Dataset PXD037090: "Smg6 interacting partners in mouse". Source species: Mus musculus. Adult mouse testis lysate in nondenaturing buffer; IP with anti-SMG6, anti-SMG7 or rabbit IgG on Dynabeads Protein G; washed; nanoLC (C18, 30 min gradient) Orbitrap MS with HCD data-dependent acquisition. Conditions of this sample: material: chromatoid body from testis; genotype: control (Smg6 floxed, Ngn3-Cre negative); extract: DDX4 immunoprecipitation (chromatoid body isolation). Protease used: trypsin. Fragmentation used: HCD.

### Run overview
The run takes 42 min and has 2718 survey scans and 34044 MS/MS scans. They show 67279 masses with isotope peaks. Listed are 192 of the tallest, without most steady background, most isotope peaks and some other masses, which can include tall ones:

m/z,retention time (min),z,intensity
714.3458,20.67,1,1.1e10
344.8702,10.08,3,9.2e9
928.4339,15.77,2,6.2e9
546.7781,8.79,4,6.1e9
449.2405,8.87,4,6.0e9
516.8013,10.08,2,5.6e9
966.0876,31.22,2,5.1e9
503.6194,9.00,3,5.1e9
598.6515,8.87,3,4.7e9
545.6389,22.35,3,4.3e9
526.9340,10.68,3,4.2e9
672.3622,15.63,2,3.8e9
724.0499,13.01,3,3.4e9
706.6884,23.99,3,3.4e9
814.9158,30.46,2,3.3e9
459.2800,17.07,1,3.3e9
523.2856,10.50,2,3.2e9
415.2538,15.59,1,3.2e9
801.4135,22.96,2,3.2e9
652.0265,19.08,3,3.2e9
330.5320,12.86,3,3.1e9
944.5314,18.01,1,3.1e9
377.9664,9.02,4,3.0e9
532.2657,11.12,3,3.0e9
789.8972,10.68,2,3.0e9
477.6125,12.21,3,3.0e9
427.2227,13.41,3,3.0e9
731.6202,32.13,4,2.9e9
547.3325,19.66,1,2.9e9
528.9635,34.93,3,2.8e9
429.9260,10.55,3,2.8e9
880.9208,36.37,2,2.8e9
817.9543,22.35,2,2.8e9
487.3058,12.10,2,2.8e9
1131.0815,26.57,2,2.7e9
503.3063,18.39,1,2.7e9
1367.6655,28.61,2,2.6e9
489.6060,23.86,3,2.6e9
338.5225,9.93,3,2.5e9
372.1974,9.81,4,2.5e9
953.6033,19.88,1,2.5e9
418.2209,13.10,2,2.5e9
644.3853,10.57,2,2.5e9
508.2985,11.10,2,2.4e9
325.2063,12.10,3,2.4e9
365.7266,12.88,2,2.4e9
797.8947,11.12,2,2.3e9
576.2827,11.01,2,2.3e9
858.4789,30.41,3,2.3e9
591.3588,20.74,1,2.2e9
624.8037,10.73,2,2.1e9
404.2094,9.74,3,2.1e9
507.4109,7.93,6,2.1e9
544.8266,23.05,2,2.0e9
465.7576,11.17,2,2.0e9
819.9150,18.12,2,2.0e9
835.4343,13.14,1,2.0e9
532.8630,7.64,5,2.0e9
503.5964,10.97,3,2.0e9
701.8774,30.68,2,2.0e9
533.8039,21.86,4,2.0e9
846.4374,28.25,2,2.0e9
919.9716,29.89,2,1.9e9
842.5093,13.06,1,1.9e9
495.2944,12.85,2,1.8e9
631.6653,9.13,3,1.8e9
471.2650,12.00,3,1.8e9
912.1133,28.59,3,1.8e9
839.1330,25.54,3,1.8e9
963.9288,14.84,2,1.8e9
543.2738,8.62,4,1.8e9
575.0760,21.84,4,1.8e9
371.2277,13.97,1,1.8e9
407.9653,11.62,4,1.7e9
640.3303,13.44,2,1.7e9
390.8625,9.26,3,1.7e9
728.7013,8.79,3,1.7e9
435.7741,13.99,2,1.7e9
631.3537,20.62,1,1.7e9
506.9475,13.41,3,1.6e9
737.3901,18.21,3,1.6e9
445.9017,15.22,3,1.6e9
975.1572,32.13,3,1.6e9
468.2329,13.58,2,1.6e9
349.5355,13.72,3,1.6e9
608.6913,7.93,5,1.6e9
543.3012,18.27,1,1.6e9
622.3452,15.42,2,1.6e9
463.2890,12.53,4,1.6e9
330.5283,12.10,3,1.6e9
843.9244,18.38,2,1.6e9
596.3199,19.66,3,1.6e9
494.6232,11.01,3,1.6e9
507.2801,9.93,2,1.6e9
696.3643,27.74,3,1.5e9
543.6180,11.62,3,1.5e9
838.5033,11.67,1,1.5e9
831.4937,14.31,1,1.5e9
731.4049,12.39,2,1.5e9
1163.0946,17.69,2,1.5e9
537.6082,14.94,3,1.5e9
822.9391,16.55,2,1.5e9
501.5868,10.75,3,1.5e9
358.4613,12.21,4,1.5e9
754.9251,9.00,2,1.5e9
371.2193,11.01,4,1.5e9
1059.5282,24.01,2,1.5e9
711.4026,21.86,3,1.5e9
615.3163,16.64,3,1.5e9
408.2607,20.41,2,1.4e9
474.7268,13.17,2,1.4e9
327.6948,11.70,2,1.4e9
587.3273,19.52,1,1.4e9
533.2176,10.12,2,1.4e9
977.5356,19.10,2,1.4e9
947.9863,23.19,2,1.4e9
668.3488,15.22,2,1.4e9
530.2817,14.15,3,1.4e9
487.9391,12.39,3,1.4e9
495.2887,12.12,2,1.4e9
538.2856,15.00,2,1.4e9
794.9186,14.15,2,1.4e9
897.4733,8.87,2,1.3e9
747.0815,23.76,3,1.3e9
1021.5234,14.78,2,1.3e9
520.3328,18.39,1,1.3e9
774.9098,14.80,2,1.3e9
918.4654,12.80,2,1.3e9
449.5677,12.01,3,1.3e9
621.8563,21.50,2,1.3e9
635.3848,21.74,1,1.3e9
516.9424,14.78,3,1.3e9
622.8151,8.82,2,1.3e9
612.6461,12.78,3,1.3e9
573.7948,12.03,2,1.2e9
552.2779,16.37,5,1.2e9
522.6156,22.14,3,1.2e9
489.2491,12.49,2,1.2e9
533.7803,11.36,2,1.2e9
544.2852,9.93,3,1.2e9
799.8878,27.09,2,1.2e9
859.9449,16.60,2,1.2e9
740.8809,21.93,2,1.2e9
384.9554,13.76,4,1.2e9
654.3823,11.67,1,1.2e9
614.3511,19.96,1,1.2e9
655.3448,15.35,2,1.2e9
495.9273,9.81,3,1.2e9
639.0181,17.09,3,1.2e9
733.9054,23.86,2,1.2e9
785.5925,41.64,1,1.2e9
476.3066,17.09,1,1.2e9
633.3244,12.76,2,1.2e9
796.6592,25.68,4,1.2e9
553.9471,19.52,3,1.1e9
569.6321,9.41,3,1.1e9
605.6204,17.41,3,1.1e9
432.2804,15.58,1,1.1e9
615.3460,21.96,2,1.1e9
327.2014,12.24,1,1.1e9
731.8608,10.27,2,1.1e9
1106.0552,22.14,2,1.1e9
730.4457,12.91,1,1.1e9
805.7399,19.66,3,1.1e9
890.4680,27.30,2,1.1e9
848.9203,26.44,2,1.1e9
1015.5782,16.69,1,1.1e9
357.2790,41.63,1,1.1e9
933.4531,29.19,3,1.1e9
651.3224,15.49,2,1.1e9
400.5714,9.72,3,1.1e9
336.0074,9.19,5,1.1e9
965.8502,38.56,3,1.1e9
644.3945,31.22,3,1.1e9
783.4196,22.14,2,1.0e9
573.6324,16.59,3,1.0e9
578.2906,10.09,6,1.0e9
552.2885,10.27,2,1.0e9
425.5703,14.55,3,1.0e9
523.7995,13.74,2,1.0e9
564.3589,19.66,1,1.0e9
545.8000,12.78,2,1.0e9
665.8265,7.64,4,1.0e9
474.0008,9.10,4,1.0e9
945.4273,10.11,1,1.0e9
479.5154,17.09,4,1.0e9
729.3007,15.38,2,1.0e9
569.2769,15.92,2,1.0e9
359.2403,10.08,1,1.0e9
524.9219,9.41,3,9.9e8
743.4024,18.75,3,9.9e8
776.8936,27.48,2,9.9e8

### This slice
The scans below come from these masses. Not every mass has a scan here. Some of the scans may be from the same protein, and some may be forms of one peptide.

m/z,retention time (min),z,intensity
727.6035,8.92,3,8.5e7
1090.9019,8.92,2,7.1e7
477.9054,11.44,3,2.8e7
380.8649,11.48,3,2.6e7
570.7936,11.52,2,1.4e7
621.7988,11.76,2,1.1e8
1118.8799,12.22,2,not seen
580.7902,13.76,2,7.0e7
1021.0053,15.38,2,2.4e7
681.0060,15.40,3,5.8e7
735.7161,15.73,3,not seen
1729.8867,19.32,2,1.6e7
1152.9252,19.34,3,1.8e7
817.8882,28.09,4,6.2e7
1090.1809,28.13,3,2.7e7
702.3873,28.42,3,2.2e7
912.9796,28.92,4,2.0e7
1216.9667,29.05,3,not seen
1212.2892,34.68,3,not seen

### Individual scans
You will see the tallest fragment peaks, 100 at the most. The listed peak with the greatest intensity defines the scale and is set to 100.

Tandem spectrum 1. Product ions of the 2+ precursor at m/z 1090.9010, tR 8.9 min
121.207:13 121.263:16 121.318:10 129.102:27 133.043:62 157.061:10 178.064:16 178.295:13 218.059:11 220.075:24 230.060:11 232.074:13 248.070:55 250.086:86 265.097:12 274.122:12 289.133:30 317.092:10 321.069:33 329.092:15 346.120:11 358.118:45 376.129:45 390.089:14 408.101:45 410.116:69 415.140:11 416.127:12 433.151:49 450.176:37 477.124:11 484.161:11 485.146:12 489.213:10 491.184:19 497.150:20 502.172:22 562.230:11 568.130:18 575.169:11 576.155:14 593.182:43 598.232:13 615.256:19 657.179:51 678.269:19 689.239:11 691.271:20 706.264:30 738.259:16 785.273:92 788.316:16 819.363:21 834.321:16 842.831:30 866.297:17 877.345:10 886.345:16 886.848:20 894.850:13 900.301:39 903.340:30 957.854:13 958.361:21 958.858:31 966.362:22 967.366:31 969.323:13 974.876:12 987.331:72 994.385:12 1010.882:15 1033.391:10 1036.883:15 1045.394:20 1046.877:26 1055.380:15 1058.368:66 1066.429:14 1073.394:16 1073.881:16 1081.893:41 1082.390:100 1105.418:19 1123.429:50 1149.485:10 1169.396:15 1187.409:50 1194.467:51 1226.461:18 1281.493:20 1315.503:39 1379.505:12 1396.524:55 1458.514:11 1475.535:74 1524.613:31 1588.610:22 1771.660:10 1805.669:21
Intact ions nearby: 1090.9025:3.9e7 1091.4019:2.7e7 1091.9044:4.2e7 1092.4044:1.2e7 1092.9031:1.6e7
Peak assignments:
250.09: y2
410.12: y3
497.15: y4
657.18: y5
785.27: y6
900.30: y7
987.33: y8
1058.37: y9
1187.41: y10
1315.50: y11
1475.54: y12
1588.61: y13
1805.67: y15
903.34: y15 2+
967.37: y16 2+
1010.88: y17 2+
248.07: b2
376.13: b3
433.15: b4
593.18: b5
706.26: b6
866.30: b7
994.39: b8
1123.43: b9
1194.47: b10
1281.49: b11
1396.52: b12
1524.61: b13
842.83: b14 2+
1771.66: b15
886.35: b15 2+
966.36: b16 2+
232.07: y2-H2O
969.32: y8-H2O
1169.40: y10-H2O
1458.51: y12-NH3
958.36: y16-H2O 2+
958.86: y16-NH3 2+
230.06: b2-H2O
358.12: b3-H2O
415.14: b4-H2O
416.13: b4-NH3
575.17: b5-H2O
576.16: b5-NH3
689.24: b6-NH3
1105.42: b9-H2O
1379.51: b12-NH3
834.32: b14-NH3 2+
877.35: b15-H2O 2+
957.85: b16-NH3 2+
133.04: a1
220.08: a2
678.27: a6
1081.89: precursor-H2O 2+
1082.39: precursor-NH3 2+
218.06: int. GC(+57.02)
274.12: int. C(+57.02)I
289.13: int. C(+57.02)K
321.07: int. C(+57.02)C(+57.02)
346.12: int. QGC(+57.02)
390.09: int. C(+57.02)SC(+57.02)-H2O
408.10: int. C(+57.02)SC(+57.02)
489.21: int. C(+57.02)KEA
568.13: int. C(+57.02)SC(+57.02)C(+57.02)
886.85: b15 2+ M+1
Likeliest peptide: C(+57.02)SQGC(+57.02)IC(+57.02)KEASDKC(+57.02)SC(+57.02)C(+57.02)A
Confidence: firm
From: Metallothionein-2 (Mt2, P02798)

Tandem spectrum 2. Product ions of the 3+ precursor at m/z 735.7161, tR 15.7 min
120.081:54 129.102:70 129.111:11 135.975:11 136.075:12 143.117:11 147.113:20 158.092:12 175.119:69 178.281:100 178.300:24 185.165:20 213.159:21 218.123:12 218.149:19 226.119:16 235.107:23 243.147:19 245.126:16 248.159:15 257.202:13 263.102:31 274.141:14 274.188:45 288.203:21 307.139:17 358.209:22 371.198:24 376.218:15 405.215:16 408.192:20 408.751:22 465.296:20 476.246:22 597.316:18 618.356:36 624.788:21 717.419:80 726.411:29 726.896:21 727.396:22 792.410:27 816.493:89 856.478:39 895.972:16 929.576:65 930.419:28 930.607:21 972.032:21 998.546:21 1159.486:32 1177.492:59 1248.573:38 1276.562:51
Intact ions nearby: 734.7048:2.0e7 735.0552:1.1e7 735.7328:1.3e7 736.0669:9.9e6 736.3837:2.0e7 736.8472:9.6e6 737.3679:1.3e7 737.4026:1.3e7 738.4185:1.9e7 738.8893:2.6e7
Peak assignments:
147.11: y1
248.16: y2
376.22: y3
618.36: y5
717.42: y6
816.49: y7
408.75: y7 2+
929.58: y8
465.30: y8 2+
972.03: y17 2+
263.10: b2
930.42: b8
1177.49: b10
1276.56: b11
129.10: y1-H2O
358.21: y3-H2O
1159.49: b10-H2O
235.11: a2
1248.57: a11
185.17: int. VI-CO
213.16: int. VI
243.15: int. NK
120.08: immonium F
Likeliest peptide: FDAERPVDC(+57.02)SVIVVNKQTK
Confidence: firm
From: Nuclear receptor coactivator 5 (Ncoa5, Q91W39)

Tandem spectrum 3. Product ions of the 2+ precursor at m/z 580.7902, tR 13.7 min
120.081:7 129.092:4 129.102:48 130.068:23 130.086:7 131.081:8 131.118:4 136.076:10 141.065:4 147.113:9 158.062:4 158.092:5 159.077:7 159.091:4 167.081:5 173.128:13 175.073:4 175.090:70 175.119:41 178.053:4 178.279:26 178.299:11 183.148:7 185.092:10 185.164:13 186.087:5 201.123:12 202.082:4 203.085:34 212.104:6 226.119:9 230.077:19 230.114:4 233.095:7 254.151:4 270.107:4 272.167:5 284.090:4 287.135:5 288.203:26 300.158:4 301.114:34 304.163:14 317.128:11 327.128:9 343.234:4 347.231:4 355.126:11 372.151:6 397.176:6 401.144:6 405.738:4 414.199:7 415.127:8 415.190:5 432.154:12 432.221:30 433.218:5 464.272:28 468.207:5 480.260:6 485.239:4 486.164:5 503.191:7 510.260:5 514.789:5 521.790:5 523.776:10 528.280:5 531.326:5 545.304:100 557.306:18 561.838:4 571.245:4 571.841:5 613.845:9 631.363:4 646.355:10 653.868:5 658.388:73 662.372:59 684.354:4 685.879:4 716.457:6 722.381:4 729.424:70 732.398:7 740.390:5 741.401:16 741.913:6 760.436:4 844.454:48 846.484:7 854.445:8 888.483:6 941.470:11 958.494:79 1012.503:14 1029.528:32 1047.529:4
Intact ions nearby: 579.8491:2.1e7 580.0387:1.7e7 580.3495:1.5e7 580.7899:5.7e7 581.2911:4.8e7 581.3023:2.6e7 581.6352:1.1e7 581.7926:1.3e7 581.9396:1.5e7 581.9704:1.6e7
Peak assignments:
175.12: y1
304.16: y2
432.22: y3
545.30: y4
658.39: y5
729.42: y6
844.45: y7
958.49: y8
1029.53: y9
203.09: b2
317.13: b3
432.15: b4
503.19: b5
158.09: y1-NH3
287.14: y2-NH3
415.19: y3-NH3
528.28: y4-NH3
941.47: y8-NH3
1012.50: y9-NH3
415.13: b4-NH3
486.16: b5-NH3
175.09: a2
186.09: int. AN
202.08: int. ND-CO
230.08: int. ND
300.16: int. DAI
301.11: int. AND
372.15: int. ANDA
414.20: int. NDAI
Likeliest peptide: MANDAILQER
Confidence: firm
From: Nuclear receptor coactivator 5 (Ncoa5, Q91W39)

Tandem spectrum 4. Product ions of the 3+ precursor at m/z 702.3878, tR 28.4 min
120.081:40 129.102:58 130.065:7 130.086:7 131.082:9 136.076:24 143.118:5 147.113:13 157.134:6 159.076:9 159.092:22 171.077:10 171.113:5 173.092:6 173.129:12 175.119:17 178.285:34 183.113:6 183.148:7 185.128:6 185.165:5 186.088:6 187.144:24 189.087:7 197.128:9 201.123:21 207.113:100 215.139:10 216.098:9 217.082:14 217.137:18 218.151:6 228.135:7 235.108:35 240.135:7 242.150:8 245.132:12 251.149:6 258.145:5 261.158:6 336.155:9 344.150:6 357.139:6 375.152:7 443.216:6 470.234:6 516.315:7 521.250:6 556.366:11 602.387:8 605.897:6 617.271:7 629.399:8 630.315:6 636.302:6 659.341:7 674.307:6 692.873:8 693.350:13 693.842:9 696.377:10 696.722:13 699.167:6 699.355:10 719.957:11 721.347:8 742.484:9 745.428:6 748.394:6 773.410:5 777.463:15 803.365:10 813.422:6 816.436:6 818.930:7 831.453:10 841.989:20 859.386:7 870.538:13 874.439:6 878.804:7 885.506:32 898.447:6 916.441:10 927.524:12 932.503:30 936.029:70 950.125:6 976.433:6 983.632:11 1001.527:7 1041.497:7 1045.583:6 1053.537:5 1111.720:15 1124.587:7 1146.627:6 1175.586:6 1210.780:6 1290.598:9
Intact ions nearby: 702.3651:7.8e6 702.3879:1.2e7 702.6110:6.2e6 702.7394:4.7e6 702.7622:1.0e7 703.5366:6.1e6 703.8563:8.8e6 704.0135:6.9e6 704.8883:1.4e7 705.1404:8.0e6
Peak assignments:
147.11: y1
218.15: y2
516.32: y5
629.40: y6
742.48: y7
870.54: y8
983.63: y9
1111.72: y10
556.37: y10 2+
1210.78: y11
605.90: y11 2+
719.96: y13 2+
777.46: y14 2+
841.99: y15 2+
885.51: y16 2+
936.03: y17 2+
235.11: b2
336.16: b3
129.10: y1-H2O
130.09: y1-NH3
201.12: y2-NH3
927.52: y17-NH3 2+
976.43: b9-H2O
207.11: a2
696.38: precursor-H2O 3+
696.72: precursor-NH3 3+
157.13: int. LA-CO
171.08: int. TS-H2O
185.13: int. LA
189.09: int. TS
217.08: int. SE
228.14: int. LN
242.15: int. LQ
443.22: int. DDLV
120.08: immonium F
Likeliest peptide: SFTSEDDLVKLQILNLAAK
Confidence: firm
From: AP-3 complex subunit beta-1 (Ap3b1, Q9Z1T1)

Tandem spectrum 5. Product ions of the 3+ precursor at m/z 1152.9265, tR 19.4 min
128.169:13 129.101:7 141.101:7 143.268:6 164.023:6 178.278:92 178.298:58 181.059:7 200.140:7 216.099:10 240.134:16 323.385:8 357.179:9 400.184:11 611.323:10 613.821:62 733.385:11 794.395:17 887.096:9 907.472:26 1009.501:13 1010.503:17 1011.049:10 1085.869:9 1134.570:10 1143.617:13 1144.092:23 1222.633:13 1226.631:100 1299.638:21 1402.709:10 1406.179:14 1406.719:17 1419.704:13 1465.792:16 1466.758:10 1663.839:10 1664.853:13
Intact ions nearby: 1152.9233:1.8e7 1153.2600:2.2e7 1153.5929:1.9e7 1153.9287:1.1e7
Peak assignments:
1226.63: y11
613.82: y11 2+
1465.79: y14
733.39: y14 2+
1663.84: y16
1010.50: y20 2+
216.10: b2
400.18: b4
129.10: y1-H2O
200.14: y2-H2O
1419.70: b14-H2O
240.13: int. PAA
357.18: int. PSAT
1664.85: y16 M+1
Likeliest peptide: SQPSSQPLQSGQVLPSATPTPAAPPTSQQELQAK
Confidence: tentative
From: Nuclear receptor coactivator 5 (Ncoa5, Q91W39), if the peptide is right

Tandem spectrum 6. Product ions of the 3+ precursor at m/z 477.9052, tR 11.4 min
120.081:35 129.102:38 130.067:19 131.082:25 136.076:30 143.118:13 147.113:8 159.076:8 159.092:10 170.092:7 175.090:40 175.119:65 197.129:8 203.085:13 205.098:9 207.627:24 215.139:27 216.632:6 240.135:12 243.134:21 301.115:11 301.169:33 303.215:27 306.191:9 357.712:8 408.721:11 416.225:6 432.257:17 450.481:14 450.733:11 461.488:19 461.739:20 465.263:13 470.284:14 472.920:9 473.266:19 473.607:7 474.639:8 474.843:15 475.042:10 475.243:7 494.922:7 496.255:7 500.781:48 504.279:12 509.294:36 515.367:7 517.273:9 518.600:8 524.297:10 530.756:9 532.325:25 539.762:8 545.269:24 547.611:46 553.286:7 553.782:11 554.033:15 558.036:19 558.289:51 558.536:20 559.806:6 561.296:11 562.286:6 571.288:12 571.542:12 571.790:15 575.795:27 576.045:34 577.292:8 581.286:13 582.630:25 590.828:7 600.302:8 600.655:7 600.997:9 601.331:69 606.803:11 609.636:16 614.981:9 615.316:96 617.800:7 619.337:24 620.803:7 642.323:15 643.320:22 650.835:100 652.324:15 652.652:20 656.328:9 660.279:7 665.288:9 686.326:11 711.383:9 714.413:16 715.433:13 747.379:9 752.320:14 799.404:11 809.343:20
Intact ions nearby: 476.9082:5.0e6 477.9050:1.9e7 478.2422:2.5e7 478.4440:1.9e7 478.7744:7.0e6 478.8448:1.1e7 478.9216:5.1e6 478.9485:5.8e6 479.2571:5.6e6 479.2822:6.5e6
Peak assignments:
175.12: y1
408.72: y6 2+
465.26: y7 2+
500.78: y8 2+
558.29: y9 2+
615.32: y10 2+
650.84: y11 2+
203.09: b2
571.79: b10 2+
686.33: y5-NH3
799.40: y6-NH3
606.80: y10-NH3 2+
642.32: y11-NH3 2+
175.09: a2
301.12: int. AND
Likeliest peptide: MANDAILQERDR
Confidence: firm
From: Nuclear receptor coactivator 5 (Ncoa5, Q91W39)

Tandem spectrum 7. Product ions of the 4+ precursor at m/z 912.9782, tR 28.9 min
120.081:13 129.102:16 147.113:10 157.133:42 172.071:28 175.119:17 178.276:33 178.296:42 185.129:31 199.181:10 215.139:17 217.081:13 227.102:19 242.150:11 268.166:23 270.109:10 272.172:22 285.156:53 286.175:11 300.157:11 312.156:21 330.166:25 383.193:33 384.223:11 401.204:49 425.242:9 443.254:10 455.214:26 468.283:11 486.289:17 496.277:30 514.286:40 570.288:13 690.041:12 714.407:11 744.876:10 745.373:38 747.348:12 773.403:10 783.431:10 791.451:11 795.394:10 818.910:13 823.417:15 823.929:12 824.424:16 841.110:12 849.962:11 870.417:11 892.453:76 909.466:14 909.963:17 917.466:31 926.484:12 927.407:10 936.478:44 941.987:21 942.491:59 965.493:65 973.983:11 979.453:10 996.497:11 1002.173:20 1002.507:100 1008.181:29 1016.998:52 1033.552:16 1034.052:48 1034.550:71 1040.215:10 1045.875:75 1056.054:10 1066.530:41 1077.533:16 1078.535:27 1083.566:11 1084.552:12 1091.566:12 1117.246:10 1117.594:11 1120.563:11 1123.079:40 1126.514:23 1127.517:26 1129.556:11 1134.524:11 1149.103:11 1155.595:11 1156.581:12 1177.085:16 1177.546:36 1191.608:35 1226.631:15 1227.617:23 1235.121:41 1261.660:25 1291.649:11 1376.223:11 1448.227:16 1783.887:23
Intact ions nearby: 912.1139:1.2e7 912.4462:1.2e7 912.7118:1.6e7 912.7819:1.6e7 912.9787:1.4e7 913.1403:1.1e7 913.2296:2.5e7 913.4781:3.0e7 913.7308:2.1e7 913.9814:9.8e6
Peak assignments:
175.12: y1
455.21: y8 2+
1134.52: y10
823.42: y15 2+
909.47: y17 2+
1017.00: y19 2+
1066.53: y20 2+
1123.08: y21 2+
1191.61: y22 2+
1235.12: y23 2+
1291.65: y24 2+
917.47: y26 3+
936.48: y27 3+
965.49: y28 3+
1008.18: y29 3+
1045.88: y30 3+
1083.57: y31 3+
1117.25: y32 3+
1155.60: y33 3+
185.13: b2
300.16: b3
401.20: b4
514.29: b5
1226.63: y23-NH3 2+
383.19: b4-H2O
496.28: b5-H2O
157.13: a2
486.29: a5
285.16: int. QVG
312.16: int. LDT-H2O
330.17: int. LDT
909.96: y17 2+ M+1
Likeliest peptide: ALDTLIQSGPALSHLVSQTAAQVGRPQAPMGSYQR
Confidence: firm
From: Nuclear receptor coactivator 5 (Ncoa5, Q91W39)

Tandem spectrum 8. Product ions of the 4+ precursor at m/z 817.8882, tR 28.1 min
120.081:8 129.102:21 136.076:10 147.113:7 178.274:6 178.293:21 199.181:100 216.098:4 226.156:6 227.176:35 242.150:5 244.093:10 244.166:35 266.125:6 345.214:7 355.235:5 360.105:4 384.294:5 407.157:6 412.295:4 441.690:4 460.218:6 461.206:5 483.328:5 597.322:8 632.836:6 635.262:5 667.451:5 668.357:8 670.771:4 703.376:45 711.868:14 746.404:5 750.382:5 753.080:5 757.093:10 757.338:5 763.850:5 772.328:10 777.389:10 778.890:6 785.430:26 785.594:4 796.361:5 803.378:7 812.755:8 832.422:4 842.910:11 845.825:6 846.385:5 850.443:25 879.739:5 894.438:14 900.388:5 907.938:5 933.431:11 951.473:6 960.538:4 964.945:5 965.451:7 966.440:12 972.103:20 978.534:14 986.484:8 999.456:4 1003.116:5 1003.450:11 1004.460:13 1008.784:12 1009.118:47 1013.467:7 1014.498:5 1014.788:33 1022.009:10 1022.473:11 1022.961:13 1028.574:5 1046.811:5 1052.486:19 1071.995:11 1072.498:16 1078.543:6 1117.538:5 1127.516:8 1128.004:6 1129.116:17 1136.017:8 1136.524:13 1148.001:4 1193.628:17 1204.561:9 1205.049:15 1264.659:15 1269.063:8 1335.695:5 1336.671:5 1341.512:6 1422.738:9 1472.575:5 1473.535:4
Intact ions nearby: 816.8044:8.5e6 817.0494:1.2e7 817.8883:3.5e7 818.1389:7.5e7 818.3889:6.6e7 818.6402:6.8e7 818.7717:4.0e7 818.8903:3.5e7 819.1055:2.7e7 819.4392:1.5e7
Peak assignments:
147.11: y1
244.17: y2
345.21: y3
703.38: y6
850.44: y7
978.53: y8
1193.63: y10
597.32: y10 2+
1264.66: y11
632.84: y11 2+
1335.70: y12
668.36: y12 2+
1422.74: y13
711.87: y13 2+
777.39: y14 2+
842.91: y15 2+
964.95: y17 2+
1022.47: y18 2+
1072.00: y19 2+
1136.02: y20 2+
1204.56: y21 2+
803.38: y21 3+
1269.06: y22 2+
846.39: y22 3+
972.10: y25 3+
1014.79: y26 3+
1052.49: y27 3+
227.18: b2
355.24: b3
1009.12: b26 3+
129.10: y1-H2O
226.16: y2-H2O
832.42: y7-H2O
960.54: y8-H2O
1013.47: y18-H2O 2+
1127.52: y20-NH3 2+
199.18: a2
216.10: int. SQ
242.15: int. LQ
244.09: int. QD
266.13: int. HQ
360.11: int. DDE
407.16: int. QDY
460.22: int. PFNT
120.08: immonium F
136.08: immonium Y
965.45: y17 2+ M+1
1072.50: y19 2+ M+1
1136.52: y20 2+ M+1
Likeliest peptide: ILQDYVEHQVDDEMMSAASQKFPFNTPK
Confidence: firm
From: Asparagine synthetase [glutamine-hydrolyzing] (Asns, Q61024)
Probable second peptide in the scan: KGLIAAIC(+57.02)AGPTALLAHEVGFGC(+57.02)K (3+), giving b5 483.33, b7 667.45, y7 796.36, y9 1004.46, y10 1117.54

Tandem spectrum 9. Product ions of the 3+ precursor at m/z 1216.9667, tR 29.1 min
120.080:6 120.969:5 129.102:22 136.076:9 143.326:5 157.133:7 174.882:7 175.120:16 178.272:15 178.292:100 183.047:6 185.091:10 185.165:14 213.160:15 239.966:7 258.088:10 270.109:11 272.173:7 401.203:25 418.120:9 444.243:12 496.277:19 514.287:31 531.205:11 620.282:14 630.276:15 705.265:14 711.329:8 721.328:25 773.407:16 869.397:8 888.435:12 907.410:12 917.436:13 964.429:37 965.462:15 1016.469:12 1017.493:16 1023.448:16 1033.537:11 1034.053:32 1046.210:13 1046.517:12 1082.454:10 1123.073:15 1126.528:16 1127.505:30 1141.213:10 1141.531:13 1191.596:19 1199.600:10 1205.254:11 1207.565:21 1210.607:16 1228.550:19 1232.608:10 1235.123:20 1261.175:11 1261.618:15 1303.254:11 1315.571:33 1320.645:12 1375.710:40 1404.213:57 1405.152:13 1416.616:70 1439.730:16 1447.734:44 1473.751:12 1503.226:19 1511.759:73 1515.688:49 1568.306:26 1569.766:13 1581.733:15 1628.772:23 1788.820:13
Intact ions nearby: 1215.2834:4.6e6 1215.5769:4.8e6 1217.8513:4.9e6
Same neutral mass as scan 7, at another charge and at about the same time. Shared peaks include scan 7's b4, b5, y1, y21 2+, y22 2+ and y23 2+.
Peak assignments:
175.12: y1
1123.07: y21 2+
1191.60: y22 2+
1235.12: y23 2+
1375.71: y26 2+
1404.21: y27 2+
1447.73: y28 2+
1511.76: y29 2+
1568.31: y30 2+
401.20: b4
514.29: b5
1628.77: y15-NH3
496.28: b5-H2O
157.13: a2
136.08: immonium Y
Likeliest peptide: ALDTLIQSGPALSHLVSQTAAQVGRPQAPMGSYQR
Confidence: good
From: Nuclear receptor coactivator 5 (Ncoa5, Q91W39)

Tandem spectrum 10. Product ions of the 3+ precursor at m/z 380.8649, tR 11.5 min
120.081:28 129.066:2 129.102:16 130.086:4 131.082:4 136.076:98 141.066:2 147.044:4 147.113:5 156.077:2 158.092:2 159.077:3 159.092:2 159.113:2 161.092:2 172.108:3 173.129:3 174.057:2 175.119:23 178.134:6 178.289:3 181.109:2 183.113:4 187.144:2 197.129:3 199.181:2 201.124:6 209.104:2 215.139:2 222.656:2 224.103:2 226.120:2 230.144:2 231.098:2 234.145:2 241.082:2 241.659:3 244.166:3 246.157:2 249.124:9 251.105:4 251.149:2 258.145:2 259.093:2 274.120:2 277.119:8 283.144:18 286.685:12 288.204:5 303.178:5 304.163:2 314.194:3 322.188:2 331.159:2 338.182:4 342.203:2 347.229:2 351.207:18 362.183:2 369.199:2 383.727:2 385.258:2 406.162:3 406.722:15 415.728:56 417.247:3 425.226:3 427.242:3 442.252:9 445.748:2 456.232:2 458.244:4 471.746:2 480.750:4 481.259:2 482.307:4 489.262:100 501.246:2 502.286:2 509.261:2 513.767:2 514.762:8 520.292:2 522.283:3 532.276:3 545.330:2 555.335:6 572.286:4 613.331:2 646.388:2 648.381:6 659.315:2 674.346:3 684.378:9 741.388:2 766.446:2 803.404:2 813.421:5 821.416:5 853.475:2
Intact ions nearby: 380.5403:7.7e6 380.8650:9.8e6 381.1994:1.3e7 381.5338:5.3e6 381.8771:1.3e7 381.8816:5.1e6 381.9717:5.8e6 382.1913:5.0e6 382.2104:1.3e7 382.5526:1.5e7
Peak assignments:
175.12: y1
230.14: y3 2+
286.69: y4 2+
351.21: y5 2+
415.73: y6 2+
489.26: y7 2+
158.09: y1-NH3
314.19: y2-NH3
442.25: y3-NH3
555.34: y4-NH3
684.38: y5-NH3
342.20: y5-H2O 2+
813.42: y6-NH3
406.72: y6-H2O 2+
480.75: y7-NH3 2+
283.14: a2
231.10: int. EE-CO
241.08: int. EE-H2O
249.12: int. FE-CO
259.09: int. EE
277.12: int. FE
406.16: int. FEE
120.08: immonium F
136.08: immonium Y
Likeliest peptide: YFEEIQRR
Confidence: firm
From: Nuclear receptor coactivator 5 (Ncoa5, Q91W39)

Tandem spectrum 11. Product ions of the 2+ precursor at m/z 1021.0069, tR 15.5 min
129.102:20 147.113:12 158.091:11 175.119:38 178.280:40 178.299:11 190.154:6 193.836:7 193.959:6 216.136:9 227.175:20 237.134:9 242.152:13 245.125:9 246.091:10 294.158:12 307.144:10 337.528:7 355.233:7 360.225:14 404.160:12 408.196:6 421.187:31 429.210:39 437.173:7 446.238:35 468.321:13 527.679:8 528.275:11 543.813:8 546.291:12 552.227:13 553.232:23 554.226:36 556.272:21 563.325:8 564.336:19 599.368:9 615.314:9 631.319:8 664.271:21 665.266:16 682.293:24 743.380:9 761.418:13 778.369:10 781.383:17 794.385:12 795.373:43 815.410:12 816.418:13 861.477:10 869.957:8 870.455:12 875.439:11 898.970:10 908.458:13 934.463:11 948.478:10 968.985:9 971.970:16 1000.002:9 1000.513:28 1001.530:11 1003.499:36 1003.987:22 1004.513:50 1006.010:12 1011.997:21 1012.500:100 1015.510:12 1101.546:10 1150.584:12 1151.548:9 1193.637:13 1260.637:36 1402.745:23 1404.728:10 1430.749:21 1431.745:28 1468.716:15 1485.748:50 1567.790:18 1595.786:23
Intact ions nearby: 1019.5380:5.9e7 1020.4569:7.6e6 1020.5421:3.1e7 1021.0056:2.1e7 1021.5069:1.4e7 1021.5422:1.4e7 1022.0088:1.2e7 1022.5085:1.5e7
Peak assignments:
175.12: y1
446.24: y4
631.32: y6
1260.64: y12
1485.75: y15
743.38: y15 2+
869.96: y17 2+
246.09: b2
556.27: b5
781.38: b8
1595.79: b16
158.09: y1-NH3
245.13: y2-NH3
429.21: y4-NH3
1468.72: y15-NH3
528.28: a5
1567.79: a16
1012.00: precursor-H2O 2+
1012.50: precursor-NH3 2+
870.46: y17 2+ M+1
Likeliest peptide: NMGPRPGAPSQGLFGQPSSR
Confidence: good
From: Nuclear receptor coactivator 5 (Ncoa5, Q91W39)

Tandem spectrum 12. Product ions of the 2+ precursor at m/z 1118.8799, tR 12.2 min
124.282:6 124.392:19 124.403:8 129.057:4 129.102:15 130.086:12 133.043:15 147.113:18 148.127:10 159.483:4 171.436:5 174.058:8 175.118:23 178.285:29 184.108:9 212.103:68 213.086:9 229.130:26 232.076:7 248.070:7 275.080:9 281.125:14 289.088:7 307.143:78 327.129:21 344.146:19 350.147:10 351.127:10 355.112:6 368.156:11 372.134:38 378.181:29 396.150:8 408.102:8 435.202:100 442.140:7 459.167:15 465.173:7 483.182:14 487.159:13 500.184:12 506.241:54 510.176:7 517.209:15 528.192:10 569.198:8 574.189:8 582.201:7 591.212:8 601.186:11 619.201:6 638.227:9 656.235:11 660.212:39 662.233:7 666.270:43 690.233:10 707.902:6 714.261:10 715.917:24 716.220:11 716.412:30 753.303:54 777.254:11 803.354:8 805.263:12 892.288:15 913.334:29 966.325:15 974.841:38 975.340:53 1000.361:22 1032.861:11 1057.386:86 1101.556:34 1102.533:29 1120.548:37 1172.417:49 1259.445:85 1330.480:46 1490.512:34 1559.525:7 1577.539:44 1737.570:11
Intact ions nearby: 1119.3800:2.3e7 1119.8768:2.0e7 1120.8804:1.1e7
Peak assignments:
147.11: y1
307.14: y2
378.18: y3
435.20: y4
506.24: y5
666.27: y6
753.30: y7
913.33: y8
1000.36: y9
1057.39: y10
1172.42: y11
1259.45: y12
1330.48: y13
1490.51: y14
1577.54: y15
1737.57: y16
974.84: y18 2+
174.06: b1
289.09: b2
500.18: b4
660.21: b5
129.10: y1-H2O
130.09: y1-NH3
1559.53: y15-H2O
966.33: y18-NH3 2+
184.11: int. PN-CO
212.10: int. PN
213.09: int. DP
232.08: int. C(+57.02)A
248.07: int. C(+57.02)S
275.08: int. NC(+57.02)
327.13: int. DPN
372.13: int. PNC(+57.02)
408.10: int. C(+57.02)SC(+57.02)
459.17: int. PNC(+57.02)S
487.16: int. DPNC(+57.02)
690.23: int. PNC(+57.02)SC(+57.02)A
133.04: immonium C(cam)
975.34: y18 2+ M+1
Likeliest peptide: (+42.01)-MDPNC(+57.02)SC(+57.02)ASDGSC(+57.02)SC(+57.02)AGAC(+57.02)K
Confidence: firm
From: Metallothionein-2 (Mt2, P02798)

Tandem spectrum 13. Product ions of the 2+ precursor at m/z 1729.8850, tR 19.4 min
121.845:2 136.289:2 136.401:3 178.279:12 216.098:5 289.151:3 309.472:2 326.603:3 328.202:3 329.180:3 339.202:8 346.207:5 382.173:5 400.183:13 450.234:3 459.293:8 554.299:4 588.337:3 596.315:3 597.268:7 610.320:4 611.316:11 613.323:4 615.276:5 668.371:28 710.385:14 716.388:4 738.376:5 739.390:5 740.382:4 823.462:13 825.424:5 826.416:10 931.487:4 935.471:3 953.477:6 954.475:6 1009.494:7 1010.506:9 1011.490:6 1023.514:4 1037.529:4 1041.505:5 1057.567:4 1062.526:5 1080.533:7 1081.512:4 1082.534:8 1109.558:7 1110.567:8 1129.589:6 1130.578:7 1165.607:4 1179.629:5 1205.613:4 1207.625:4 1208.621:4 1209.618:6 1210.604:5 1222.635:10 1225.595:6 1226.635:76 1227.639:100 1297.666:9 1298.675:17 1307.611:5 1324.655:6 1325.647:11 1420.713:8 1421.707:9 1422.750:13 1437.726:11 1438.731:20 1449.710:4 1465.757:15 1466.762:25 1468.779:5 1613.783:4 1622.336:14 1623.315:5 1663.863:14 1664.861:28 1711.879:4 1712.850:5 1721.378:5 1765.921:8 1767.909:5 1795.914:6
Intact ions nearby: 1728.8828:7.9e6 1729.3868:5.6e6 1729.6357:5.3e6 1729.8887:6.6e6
Peak assignments:
346.21: y3
459.29: y4
588.34: y5
716.39: y6
931.49: y8
1129.59: y10
1226.64: y11
1297.67: y12
1465.76: y14
1663.86: y16
1010.51: y20 2+
216.10: b2
400.18: b4
615.28: b6
825.42: b8
953.48: b9
1225.60: b12
1324.66: b13
1437.73: b14
329.18: y3-NH3
1208.62: y11-H2O
1209.62: y11-NH3
382.17: b4-H2O
597.27: b6-H2O
935.47: b9-H2O
1307.61: b13-NH3
1420.71: b14-NH3
339.20: int. QPL
610.32: int. PSSQPL
611.32: int. PLQSGQ
954.48: b9 M+1
1227.64: y11 M+1
1298.68: y12 M+1
1325.65: b13 M+1
1421.71: b14-NH3 M+1
1438.73: b14 M+1
1466.76: y14 M+1
1664.86: y16 M+1
Likeliest peptide: SQPSSQPLQSGQVLPSATPTPAAPPTSQQELQAK isolated at M+2
Confidence: firm
From: Nuclear receptor coactivator 5 (Ncoa5, Q91W39)

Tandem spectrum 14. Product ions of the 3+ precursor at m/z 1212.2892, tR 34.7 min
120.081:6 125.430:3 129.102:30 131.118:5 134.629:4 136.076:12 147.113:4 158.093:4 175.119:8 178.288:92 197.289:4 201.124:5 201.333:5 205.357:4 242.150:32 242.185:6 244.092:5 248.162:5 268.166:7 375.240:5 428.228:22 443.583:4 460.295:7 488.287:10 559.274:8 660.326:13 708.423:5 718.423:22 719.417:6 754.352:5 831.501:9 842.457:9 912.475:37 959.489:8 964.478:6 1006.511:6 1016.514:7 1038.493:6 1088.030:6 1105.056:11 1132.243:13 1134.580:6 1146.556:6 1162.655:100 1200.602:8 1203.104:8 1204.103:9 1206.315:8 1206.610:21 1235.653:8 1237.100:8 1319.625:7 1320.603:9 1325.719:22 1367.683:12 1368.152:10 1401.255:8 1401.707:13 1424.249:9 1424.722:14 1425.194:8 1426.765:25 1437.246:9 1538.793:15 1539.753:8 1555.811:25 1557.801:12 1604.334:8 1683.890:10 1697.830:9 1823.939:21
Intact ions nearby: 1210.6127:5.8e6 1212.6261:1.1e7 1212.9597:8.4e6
Peak assignments:
175.12: y1
718.42: y6
831.50: y7
1162.66: y10
1325.72: y11
1426.77: y12
1555.81: y13
1683.89: y14
842.46: y14 2+
1367.68: y23 2+
1538.79: y26 2+
1604.33: y27 2+
242.15: b2
428.23: b3
559.27: b4
660.33: b5
1016.51: b8
1319.63: b11
1105.06: b18 2+
1237.10: b20 2+
158.09: y1-NH3
1146.56: b19-H2O 2+
1206.61: precursor-NH3 3+
242.19: int. KL
244.09: int. NE
136.08: immonium Y
Likeliest peptide: IQWMTKLDSTDIYNELKETYPAYLPLYVAR
Confidence: firm
From: Tripeptidyl-peptidase 2 (Tpp2, Q64514)

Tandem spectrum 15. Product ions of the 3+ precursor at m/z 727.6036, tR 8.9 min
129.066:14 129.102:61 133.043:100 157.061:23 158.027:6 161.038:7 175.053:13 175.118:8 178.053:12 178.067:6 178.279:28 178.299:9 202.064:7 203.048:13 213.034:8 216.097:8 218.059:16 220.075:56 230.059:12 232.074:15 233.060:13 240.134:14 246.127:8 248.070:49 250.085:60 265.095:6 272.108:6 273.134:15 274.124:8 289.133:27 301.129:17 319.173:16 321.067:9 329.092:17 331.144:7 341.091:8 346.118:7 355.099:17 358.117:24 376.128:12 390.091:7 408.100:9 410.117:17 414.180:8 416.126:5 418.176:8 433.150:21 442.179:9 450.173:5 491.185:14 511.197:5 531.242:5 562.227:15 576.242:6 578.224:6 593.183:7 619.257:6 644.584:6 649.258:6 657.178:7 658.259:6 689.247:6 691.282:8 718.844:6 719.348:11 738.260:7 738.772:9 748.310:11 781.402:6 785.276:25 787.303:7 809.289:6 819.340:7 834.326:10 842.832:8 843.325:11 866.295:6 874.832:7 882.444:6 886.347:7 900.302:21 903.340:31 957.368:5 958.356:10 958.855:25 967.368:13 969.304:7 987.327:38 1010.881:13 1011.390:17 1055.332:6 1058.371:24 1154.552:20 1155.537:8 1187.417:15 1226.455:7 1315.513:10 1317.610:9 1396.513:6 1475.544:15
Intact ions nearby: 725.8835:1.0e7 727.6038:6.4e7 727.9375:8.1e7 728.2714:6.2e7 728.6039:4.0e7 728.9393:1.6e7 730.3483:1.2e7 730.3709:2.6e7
The same neutral mass as scan 1, in a different charge state and at about the same time. Shared peaks include scan 1's y8, y9, y10, y11, y12, y15 2+, y16 2+ and y17 2+.
Peak assignments:
250.09: y2
410.12: y3
657.18: y5
785.28: y6
900.30: y7
987.33: y8
1058.37: y9
1187.42: y10
1315.51: y11
658.26: y11 2+
1475.54: y12
874.83: y14 2+
903.34: y15 2+
967.37: y16 2+
1010.88: y17 2+
248.07: b2
376.13: b3
433.15: b4
593.18: b5
866.30: b7
562.23: b9 2+
1396.51: b12
842.83: b14 2+
886.35: b15 2+
232.07: y2-H2O
649.26: y11-H2O 2+
958.36: y16-H2O 2+
958.86: y16-NH3 2+
230.06: b2-H2O
358.12: b3-H2O
416.13: b4-NH3
689.25: b6-NH3
834.33: b14-NH3 2+
957.37: b16-H2O 2+
133.04: a1
220.08: a2
216.10: int. SQ
218.06: int. GC(+57.02)
246.13: int. C(+57.02)I-CO
274.12: int. C(+57.02)I
289.13: int. C(+57.02)K
321.07: int. C(+57.02)C(+57.02)
331.14: int. GC(+57.02)I
346.12: int. QGC(+57.02)
390.09: int. C(+57.02)SC(+57.02)-H2O
408.10: int. C(+57.02)SC(+57.02)
418.18: int. C(+57.02)KE
1011.39: y17 2+ M+1
Likeliest peptide: C(+57.02)SQGC(+57.02)IC(+57.02)KEASDKC(+57.02)SC(+57.02)C(+57.02)A
Confidence: firm
From: Metallothionein-2 (Mt2, P02798)

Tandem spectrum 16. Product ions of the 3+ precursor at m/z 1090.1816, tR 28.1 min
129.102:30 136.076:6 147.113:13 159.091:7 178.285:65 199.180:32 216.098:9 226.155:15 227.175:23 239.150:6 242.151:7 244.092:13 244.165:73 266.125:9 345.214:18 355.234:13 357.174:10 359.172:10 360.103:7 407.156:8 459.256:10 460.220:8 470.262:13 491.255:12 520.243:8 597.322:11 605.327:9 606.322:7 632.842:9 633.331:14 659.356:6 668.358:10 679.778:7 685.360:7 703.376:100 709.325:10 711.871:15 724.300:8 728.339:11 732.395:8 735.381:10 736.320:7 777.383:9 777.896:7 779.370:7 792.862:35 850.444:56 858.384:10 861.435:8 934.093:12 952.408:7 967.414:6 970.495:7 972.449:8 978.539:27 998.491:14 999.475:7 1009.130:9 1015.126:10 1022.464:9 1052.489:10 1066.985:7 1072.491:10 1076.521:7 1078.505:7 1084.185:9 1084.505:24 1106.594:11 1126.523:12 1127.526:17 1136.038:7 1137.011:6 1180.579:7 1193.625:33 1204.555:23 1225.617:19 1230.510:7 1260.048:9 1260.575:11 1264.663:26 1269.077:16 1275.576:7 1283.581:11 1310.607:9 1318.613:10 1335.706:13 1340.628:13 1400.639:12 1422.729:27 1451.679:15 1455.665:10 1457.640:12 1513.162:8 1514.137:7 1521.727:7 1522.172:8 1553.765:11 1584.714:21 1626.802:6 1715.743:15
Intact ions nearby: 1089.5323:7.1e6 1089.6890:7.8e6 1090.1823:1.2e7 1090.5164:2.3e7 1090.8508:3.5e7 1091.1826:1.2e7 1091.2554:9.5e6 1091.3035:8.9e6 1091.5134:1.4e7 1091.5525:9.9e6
Same neutral mass as scan 8, at another charge and at about the same time. Shared peaks include scan 8's y13, y13 2+, y14 2+, y18 2+, y20 2+, y21 2+, y22 2+ and y27 3+.
Peak assignments:
147.11: y1
244.17: y2
345.21: y3
459.26: y4
606.32: y5
703.38: y6
850.44: y7
978.54: y8
1106.59: y9
1193.63: y10
597.32: y10 2+
1264.66: y11
632.84: y11 2+
1335.71: y12
668.36: y12 2+
1422.73: y13
711.87: y13 2+
1553.77: y14
777.38: y14 2+
1022.46: y18 2+
1136.04: y20 2+
1204.56: y21 2+
1269.08: y22 2+
1318.61: y23 2+
1457.64: y25 2+
1052.49: y27 3+
227.18: b2
355.23: b3
470.26: b4
633.33: b5
732.40: b6
861.44: b7
998.49: b8
1225.62: b10
1340.63: b11
1455.67: b12
728.34: b12 2+
1584.71: b13
792.86: b13 2+
1715.74: b14
858.38: b14 2+
967.41: b16 2+
1283.58: b22 2+
1513.16: b26 2+
129.10: y1-H2O
226.16: y2-H2O
685.36: y6-H2O
659.36: y12-H2O 2+
1127.53: y20-NH3 2+
1260.05: y22-H2O 2+
1260.58: y22-NH3 2+
1137.01: b20-H2O 2+
199.18: a2
605.33: a5
970.50: a8
1084.19: precursor-H2O 3+
1084.51: precursor-NH3 3+
216.10: int. SQ
242.15: int. LQ
244.09: int. QD
266.13: int. HQ
357.17: int. LQD
359.17: int. PFN
360.10: int. DDE
407.16: int. QDY
460.22: int. PFNT
520.24: int. LQDY
136.08: immonium Y
Likeliest peptide: ILQDYVEHQVDDEMMSAASQKFPFNTPK
Confidence: firm
From: Asparagine synthetase [glutamine-hydrolyzing] (Asns, Q61024)

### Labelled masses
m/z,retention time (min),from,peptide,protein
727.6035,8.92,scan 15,C(+57.02)SQGC(+57.02)IC(+57.02)KEASDKC(+57.02)SC(+57.02)C(+57.02)A,Mt2
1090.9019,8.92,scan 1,C(+57.02)SQGC(+57.02)IC(+57.02)KEASDKC(+57.02)SC(+57.02)C(+57.02)A,Mt2
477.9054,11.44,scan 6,MANDAILQERDR,Ncoa5
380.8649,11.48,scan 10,YFEEIQRR,Ncoa5
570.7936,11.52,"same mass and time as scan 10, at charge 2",YFEEIQRR,Ncoa5
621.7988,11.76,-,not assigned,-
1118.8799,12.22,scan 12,(+42.01)-MDPNC(+57.02)SC(+57.02)ASDGSC(+57.02)SC(+57.02)AGAC(+57.02)K,Mt2
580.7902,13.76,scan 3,MANDAILQER,Ncoa5
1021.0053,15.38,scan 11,NMGPRPGAPSQGLFGQPSSR,Ncoa5
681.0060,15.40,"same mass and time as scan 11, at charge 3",NMGPRPGAPSQGLFGQPSSR,Ncoa5
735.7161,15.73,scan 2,FDAERPVDC(+57.02)SVIVVNKQTK,Ncoa5
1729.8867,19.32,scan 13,SQPSSQPLQSGQVLPSATPTPAAPPTSQQELQAK isolated at M+2,Ncoa5
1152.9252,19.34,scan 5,SQPSSQPLQSGQVLPSATPTPAAPPTSQQELQAK (uncertain),"Ncoa5, if the peptide is right"
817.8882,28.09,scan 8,ILQDYVEHQVDDEMMSAASQKFPFNTPK,Asns
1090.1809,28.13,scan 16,ILQDYVEHQVDDEMMSAASQKFPFNTPK,Asns
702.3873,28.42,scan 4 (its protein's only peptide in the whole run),SFTSEDDLVKLQILNLAAK,Ap3b1 (rests on one peptide)
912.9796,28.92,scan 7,ALDTLIQSGPALSHLVSQTAAQVGRPQAPMGSYQR,Ncoa5
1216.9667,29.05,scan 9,ALDTLIQSGPALSHLVSQTAAQVGRPQAPMGSYQR,Ncoa5
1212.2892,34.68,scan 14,IQWMTKLDSTDIYNELKETYPAYLPLYVAR,Tpp2

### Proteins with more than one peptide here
- Scans 1, 12 and 15: 2 peptides of Metallothionein-2 (Mt2, P02798). These scans cover residues 1-20 and 44-61 of its 61 residues.
- Scans 2, 3, 6, 7, 9, 10, 11 and 13: 7 peptides of Nuclear receptor coactivator 5 (Ncoa5, Q91W39). These scans cover residues 184-210, 316-327, 401-434, 496-515 and 543-577 of its 579 residues. Scan 5 may belong here too.